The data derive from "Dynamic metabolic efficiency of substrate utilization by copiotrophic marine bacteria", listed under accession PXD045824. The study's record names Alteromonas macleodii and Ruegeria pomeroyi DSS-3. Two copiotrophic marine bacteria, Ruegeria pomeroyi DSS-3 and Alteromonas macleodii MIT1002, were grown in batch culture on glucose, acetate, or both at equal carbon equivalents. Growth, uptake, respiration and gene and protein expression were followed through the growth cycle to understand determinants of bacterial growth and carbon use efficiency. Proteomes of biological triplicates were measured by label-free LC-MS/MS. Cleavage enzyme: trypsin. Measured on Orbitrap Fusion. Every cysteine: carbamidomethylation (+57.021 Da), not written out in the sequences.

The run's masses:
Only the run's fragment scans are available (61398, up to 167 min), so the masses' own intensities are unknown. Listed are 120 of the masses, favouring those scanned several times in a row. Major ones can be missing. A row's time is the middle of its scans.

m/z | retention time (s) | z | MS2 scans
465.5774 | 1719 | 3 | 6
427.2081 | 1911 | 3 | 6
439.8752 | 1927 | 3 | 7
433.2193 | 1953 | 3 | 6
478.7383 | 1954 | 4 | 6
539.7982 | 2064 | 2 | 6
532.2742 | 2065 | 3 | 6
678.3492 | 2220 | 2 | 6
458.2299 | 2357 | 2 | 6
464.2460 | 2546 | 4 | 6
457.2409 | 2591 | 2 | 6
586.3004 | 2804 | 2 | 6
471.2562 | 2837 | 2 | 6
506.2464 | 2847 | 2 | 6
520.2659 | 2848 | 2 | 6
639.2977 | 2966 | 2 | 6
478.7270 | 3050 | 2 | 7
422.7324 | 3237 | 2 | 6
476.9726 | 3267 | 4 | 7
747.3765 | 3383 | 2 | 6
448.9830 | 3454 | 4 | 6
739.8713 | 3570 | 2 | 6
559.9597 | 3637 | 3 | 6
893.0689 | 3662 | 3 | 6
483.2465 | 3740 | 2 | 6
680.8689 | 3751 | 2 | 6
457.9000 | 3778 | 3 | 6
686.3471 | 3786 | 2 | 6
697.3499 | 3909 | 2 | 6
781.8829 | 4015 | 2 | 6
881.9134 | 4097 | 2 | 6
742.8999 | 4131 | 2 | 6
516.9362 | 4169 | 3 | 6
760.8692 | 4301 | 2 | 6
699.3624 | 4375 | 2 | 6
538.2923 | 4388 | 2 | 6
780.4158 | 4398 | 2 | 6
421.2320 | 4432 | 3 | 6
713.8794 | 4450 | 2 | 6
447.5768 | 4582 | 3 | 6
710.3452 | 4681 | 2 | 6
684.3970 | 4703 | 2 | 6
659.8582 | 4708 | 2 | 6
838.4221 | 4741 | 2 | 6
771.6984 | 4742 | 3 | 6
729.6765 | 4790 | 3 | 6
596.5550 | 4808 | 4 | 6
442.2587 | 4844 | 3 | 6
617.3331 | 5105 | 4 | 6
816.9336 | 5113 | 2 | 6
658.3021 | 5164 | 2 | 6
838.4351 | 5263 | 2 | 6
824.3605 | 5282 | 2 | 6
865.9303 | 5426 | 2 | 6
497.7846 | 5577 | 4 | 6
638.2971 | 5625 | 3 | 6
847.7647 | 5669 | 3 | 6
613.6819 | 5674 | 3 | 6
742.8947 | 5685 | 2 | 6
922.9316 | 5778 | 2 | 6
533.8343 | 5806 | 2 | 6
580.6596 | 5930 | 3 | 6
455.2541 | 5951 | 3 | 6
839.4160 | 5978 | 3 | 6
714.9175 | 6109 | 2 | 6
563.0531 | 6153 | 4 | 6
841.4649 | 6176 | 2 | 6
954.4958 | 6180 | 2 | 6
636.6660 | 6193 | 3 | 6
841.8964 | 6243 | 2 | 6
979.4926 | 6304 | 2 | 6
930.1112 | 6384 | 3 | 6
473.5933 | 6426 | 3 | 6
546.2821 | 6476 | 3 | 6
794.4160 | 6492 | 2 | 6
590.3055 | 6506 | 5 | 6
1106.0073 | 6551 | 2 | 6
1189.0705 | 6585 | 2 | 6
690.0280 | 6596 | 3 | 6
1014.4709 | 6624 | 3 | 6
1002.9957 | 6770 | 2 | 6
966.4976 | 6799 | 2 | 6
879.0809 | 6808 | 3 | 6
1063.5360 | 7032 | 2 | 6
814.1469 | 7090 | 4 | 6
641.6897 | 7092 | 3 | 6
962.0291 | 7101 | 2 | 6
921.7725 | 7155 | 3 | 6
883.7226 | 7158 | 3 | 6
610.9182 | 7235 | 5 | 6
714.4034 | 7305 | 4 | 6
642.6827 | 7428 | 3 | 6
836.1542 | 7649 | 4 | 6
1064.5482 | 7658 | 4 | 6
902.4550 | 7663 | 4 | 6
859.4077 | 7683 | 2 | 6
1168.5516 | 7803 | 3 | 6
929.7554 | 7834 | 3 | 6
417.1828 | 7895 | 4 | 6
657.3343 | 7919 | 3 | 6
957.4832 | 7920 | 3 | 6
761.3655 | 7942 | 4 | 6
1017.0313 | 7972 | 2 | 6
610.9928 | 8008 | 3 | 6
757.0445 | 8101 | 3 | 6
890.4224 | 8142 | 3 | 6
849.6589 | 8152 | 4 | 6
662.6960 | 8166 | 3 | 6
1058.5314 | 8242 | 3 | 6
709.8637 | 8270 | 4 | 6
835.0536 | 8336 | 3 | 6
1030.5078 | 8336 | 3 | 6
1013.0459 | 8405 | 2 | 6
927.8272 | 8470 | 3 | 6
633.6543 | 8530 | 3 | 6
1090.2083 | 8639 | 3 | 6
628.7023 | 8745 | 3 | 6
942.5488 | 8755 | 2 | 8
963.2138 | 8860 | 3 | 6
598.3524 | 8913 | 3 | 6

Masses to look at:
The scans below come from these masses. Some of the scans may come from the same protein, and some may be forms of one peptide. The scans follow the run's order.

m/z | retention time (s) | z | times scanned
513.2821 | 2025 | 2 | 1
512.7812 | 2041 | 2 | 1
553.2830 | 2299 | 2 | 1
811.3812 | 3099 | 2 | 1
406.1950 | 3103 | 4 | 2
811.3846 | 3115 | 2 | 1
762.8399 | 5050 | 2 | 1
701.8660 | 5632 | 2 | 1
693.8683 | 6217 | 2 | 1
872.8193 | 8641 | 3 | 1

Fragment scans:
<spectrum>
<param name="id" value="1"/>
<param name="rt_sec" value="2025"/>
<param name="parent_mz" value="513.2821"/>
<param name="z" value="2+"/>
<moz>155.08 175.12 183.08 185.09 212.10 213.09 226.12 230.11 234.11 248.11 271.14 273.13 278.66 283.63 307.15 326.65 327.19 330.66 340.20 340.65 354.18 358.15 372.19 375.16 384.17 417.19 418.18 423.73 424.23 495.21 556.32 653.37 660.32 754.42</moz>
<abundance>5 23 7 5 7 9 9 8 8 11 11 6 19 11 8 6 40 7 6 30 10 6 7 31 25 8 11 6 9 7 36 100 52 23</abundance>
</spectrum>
Match: AAQTPPGGAVR isolated at M+1
Conf.: moderate, 80%
Annotated peaks: y1 (175.12), y6 (556.32), y6(2+) (278.66), y7 (653.37), y7(2+) (327.19), y8 (754.42), b3 (271.14), b4 (372.19), b4-H2O (354.18), int(PG) (155.08), int(PGG) (212.10), int(QT) (230.11)

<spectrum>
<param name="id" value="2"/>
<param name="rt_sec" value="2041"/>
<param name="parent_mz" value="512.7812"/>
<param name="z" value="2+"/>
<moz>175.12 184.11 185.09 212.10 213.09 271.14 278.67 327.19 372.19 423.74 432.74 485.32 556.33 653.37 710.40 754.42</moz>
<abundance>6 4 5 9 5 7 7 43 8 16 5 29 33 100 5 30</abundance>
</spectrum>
Match: AAQTPPGGAVR
Conf.: high, 90%
Annotated peaks: y1 (175.12), y6 (556.33), y6(2+) (278.67), y7 (653.37), y7(2+) (327.19), y8 (754.42), b3 (271.14), b4 (372.19), y9-H2O(2+) (432.74), int(PGG) (212.10)

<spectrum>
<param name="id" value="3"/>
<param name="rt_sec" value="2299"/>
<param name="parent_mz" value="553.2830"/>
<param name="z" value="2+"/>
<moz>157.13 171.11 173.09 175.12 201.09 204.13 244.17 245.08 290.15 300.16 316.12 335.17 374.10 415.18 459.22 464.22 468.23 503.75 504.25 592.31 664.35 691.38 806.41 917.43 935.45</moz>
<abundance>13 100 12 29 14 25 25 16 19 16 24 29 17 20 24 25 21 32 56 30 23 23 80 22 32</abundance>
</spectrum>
Match: VAEDVKEMGK
Conf.: very high, 99%
Annotated peaks: y2 (204.13), y3 (335.17), y4 (464.22), y5 (592.31), y6 (691.38), y7 (806.41), y8 (935.45), y8(2+) (468.23), y9(2+) (503.75), b2 (171.11), b3 (300.16), b4 (415.18), y8-H2O (917.43), y8-H2O(2+) (459.22), int(AE-CO) (173.09), int(AE) (201.09), int(ED) (245.08), int(AED) (316.12)

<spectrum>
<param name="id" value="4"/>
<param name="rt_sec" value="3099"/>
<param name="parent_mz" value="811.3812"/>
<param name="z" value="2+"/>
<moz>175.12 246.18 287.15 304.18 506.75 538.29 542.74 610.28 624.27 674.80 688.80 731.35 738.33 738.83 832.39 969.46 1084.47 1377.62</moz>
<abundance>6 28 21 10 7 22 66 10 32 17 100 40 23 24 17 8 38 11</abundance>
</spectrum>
Match: FRPNTDTHDYEVK
Conf.: very high, 99%
Annotated peaks: y2 (246.18), y4 (538.29), b2 (304.18), b6 (731.35), b7 (832.39), b8 (969.46), b9 (1084.47), b9(2+) (542.74), b10(2+) (624.27), b11(2+) (688.80), b12(2+) (738.33), b2-NH3 (287.15), b12(2+) M+1 (738.83)

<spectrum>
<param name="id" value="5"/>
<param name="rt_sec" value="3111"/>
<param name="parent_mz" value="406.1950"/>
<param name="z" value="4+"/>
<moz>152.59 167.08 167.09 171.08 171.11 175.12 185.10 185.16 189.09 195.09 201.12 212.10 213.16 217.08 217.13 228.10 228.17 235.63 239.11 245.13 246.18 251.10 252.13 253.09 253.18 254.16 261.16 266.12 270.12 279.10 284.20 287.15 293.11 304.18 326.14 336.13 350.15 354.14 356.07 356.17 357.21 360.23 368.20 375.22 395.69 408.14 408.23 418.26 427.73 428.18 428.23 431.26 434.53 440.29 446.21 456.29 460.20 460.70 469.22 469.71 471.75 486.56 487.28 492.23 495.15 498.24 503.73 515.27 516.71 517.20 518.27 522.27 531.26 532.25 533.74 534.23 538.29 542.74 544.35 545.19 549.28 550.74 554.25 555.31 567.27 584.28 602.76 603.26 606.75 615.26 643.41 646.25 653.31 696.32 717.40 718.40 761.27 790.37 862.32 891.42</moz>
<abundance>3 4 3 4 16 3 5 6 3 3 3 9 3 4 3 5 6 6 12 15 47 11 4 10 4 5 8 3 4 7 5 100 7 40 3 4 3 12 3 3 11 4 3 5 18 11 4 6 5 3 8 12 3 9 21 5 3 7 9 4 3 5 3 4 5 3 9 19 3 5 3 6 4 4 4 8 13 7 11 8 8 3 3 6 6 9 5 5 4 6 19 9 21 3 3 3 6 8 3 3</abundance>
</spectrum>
The same neutral mass as scan 4, in a different charge state and at about the same time. The peaks in common include that scan's b2, b9(2+), y2 and y4.
Match: FRPNTDTHDYEVK
Conf.: very high, 99%
Annotated peaks: y2 (246.18), y3 (375.22), y4 (538.29), y5 (653.31), y6 (790.37), y6(2+) (395.69), y7 (891.42), y7(2+) (446.21), y8(2+) (503.73), y9(2+) (554.25), y12(3+) (492.23), b2 (304.18), b2(2+) (152.59), b4 (515.27), b9(2+) (542.74), y2-H2O (228.17), y3-H2O (357.21), y10-NH3(2+) (602.76), b2-NH3 (287.15), b4-NH3 (498.24), b9-H2O(2+) (533.74), b9-NH3(2+) (534.23), int(TD-CO) (189.09), int(PN) (212.10), int(TD) (217.08), int(TH) (239.11), int(DY-CO) (251.10), int(HD) (253.09), int(RP) (254.16), int(DY) (279.10), int(YE) (293.11), int(DTH-H2O) (336.13), int(DTH) (354.14), int(RPN) (368.20), int(DYE) (408.14), int(PNTD) (428.18), int(THDY) (517.20)

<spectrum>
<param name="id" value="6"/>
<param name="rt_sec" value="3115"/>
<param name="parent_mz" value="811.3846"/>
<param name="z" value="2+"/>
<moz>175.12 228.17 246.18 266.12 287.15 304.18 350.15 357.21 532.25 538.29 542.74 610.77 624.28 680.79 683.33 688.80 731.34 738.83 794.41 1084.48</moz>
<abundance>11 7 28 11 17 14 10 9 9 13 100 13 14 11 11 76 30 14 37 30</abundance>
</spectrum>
Same neutral mass as scan 5, in a different charge state and at about the same time. The peaks in common include scan 5's b2, b9(2+), y2 and y4.
Match: FRPNTDTHDYEVK
Conf.: high, 90%
Annotated peaks: y2 (246.18), y4 (538.29), b2 (304.18), b6 (731.34), b9 (1084.48), b9(2+) (542.74), b10(2+) (624.28), b11(2+) (688.80), y2-H2O (228.17), y3-H2O (357.21), b2-NH3 (287.15)

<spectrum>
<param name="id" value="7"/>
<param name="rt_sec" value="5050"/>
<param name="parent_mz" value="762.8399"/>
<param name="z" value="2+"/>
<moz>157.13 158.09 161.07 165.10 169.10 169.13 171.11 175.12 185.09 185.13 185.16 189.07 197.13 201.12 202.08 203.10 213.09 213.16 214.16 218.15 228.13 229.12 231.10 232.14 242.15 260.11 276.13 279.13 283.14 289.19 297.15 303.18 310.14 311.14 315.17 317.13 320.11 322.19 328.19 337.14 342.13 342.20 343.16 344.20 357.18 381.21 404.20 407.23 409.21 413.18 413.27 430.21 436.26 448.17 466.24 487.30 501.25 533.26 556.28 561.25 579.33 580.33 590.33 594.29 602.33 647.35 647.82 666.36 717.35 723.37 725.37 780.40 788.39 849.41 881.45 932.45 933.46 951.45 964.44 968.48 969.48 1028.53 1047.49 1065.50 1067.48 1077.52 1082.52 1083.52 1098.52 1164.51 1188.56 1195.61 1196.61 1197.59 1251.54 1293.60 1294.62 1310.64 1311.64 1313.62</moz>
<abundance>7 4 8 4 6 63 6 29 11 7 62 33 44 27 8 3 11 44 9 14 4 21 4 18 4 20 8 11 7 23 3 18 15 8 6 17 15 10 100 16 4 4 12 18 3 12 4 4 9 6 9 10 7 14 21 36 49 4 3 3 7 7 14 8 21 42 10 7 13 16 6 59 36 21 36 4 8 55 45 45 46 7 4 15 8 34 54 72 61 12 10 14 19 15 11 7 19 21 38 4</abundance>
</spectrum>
Match: MGMQLDSDGPGFAAK
Conf.: high, 90%
Annotated peaks: y2 (218.15), y3 (289.19), y4 (436.26), y6 (590.33), y7 (647.35), y9 (849.41), y10 (964.44), y11 (1077.52), b2 (189.07), b3 (320.11), b4 (448.17), b5 (561.25), y2-NH3 (201.12), y12-NH3 (1188.56), y12-H2O(2+) (594.29), a2 (161.07), a5 (533.26)
Probably mixed in: VLDLNSTGGSLYAGR, 2+, precursor 761.90. Ions: y1 (175.12), b2 (213.16), y2 (232.14), y3 (303.18), b3 (328.19), y4 (466.24), y6 (666.36), y7 (723.37), y8 (780.40), y9 (881.45), y10 (968.48), y11 (1082.52), y12 (1195.61), y13 (1310.64)

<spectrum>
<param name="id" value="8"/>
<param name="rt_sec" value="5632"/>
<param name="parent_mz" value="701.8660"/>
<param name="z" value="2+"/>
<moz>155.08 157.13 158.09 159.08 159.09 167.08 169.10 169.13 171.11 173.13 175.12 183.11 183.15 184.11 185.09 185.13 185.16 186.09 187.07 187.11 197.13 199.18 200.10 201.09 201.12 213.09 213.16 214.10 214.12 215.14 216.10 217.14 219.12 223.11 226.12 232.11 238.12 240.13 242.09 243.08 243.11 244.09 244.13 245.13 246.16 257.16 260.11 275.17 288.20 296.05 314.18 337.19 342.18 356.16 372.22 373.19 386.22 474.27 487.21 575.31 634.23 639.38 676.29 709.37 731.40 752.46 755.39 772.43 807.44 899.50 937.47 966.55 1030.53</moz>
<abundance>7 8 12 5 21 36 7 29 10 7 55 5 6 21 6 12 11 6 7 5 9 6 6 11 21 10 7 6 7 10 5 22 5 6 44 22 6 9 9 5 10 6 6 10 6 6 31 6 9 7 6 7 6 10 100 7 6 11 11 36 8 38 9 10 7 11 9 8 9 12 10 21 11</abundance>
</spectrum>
Match: QMIMM[Oxidation]IGPLPQK
Conf.: very high, 99%
Annotated peaks: y2 (275.17), y3 (372.22), y6 (639.38), y7 (752.46), y8 (899.50), y9 (1030.53), b2 (260.11), b3 (373.19), y2-H2O (257.16), y9-CH4SO (966.55), b2-H2O (242.09), b2-NH3 (243.08), b3-NH3 (356.16), b4-NH3 (487.21), b5-NH3 (634.23), a2 (232.11)

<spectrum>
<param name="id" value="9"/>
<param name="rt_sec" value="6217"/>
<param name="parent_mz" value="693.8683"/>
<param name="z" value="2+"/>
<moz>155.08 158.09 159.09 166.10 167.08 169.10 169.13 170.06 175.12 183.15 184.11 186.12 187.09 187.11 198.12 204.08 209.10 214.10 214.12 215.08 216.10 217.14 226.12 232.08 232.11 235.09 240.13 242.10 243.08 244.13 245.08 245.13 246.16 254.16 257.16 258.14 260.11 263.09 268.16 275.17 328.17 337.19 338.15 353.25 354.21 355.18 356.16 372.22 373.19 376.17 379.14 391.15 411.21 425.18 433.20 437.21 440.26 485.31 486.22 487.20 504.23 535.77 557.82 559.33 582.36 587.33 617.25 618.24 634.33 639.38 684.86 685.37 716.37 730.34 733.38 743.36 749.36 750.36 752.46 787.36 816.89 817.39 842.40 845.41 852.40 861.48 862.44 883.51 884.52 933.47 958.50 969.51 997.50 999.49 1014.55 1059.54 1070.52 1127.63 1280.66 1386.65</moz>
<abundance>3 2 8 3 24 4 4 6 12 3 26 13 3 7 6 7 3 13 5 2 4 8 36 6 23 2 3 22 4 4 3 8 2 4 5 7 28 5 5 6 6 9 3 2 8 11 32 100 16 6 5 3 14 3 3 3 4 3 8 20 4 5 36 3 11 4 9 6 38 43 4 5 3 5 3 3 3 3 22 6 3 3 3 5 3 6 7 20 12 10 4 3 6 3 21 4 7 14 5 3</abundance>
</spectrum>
Relative to scan 8, this peptide measures about 16.00 Da lighter. Recurring here: scan 8's b2, b3, y2, y3, y6 and y7. Moved by the same mass: scan 8's y8 to 883.51, y9 to 1014.55.
Match: QMIMMIGPLPQK
Conf.: very high, 99%
Annotated peaks: y2 (275.17), y3 (372.22), y4 (485.31), y5 (582.36), y6 (639.38), y7 (752.46), y8 (883.51), y9 (1014.55), y10 (1127.63), b2 (260.11), b3 (373.19), b4 (504.23), y2-H2O (257.16), y2-NH3 (258.14), y3-H2O (354.21), b2-H2O (242.10), b2-NH3 (243.08), b3-H2O (355.18), b3-NH3 (356.16), b4-H2O (486.22), b4-NH3 (487.20), b5-H2O (617.25), b5-NH3 (618.24), b6-H2O (730.34), b7-H2O (787.36), b9-H2O (997.50), a2 (232.11), precursor-H2O(2+) (684.86), int(GP) (155.08), int(PQ-CO) (198.12), int(MI-CO) (217.14), int(PQ) (226.12), int(MM-CO) (235.09), int(MI) (245.13), int(MM) (263.09), int(IGP) (268.16), int(MIM) (376.17), precursor-H2O(2+) M+1 (685.37)
Probably mixed in: GGVCAFVDAEHALDPQYAR, 3+, precursor 692.65. Ions: y1 (175.12), b3 (214.12), y2 (246.16), y5 (634.33), y6 (749.36), y7 (862.44)

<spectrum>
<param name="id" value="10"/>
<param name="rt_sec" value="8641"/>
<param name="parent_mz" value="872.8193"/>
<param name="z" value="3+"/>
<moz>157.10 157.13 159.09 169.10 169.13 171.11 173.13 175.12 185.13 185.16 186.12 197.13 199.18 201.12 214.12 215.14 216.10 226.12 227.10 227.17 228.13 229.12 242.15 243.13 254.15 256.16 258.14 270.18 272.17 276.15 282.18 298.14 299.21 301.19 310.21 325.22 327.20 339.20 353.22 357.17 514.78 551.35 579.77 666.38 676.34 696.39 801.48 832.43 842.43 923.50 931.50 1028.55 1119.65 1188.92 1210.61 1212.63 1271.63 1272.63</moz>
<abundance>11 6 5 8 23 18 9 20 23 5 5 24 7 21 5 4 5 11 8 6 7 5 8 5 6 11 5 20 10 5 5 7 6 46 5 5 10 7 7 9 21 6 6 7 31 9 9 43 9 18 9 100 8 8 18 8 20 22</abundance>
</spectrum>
Match: GVAPALTELAPVILGADPVGVGALMER
Conf.: high, 90%
Annotated peaks: y1 (175.12), y6 (676.34), y8 (832.43), y9 (931.50), y10 (1028.55), y10(2+) (514.78), y13 (1271.63), b2 (157.10), b3 (228.13), b10 (923.50), b12 (1119.65), int(GVG) (214.12), int(LGA) (242.15), int(PVG) (254.15), int(VGV) (256.16), int(PAL) (282.18), int(PVI) (310.21), int(VAPA) (339.20), int(APAL) (353.22), int(LGAD) (357.17), int(PVILGA) (551.35), y13 M+1 (1272.63)

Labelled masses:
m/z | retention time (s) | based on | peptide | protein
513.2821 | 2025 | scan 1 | AAQTPPGGAVR isolated at M+1 (uncertain) | Urea amidolyase-like protein (Q5LMA3), if the peptide is right
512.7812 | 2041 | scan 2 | AAQTPPGGAVR | Urea amidolyase-like protein (Q5LMA3)
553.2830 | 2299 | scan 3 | VAEDVKEMGK | infC
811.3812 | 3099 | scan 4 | FRPNTDTHDYEVK | infC
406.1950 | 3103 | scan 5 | FRPNTDTHDYEVK | infC
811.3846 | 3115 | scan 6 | FRPNTDTHDYEVK | infC
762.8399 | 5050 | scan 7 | MGMQLDSDGPGFAAK | Urea amidolyase-like protein (Q5LMA3)
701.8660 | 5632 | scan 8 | QMIMM[Oxidation]IGPLPQK | infC
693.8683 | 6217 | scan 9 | QMIMMIGPLPQK | infC
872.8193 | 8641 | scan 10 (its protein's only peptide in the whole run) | GVAPALTELAPVILGADPVGVGALMER | Mandelate racemase/muconate lactonizing enzyme (Q5LT19) (rests on one peptide)

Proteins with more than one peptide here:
- Scans 2 and 7: 2 peptides of Urea amidolyase-like protein (SPO3660, Q5LMA3). These scans cover residues 204-218 and 268-278 of its 332 residues. Scan 1 may belong here too.
- Scans 3, 4, 5, 6, 8 and 9: 3 peptides of Translation initiation factor IF-3 (infC, Q5LQ58). These scans cover residues 101-113, 151-160 and 171-182 of its 182 residues.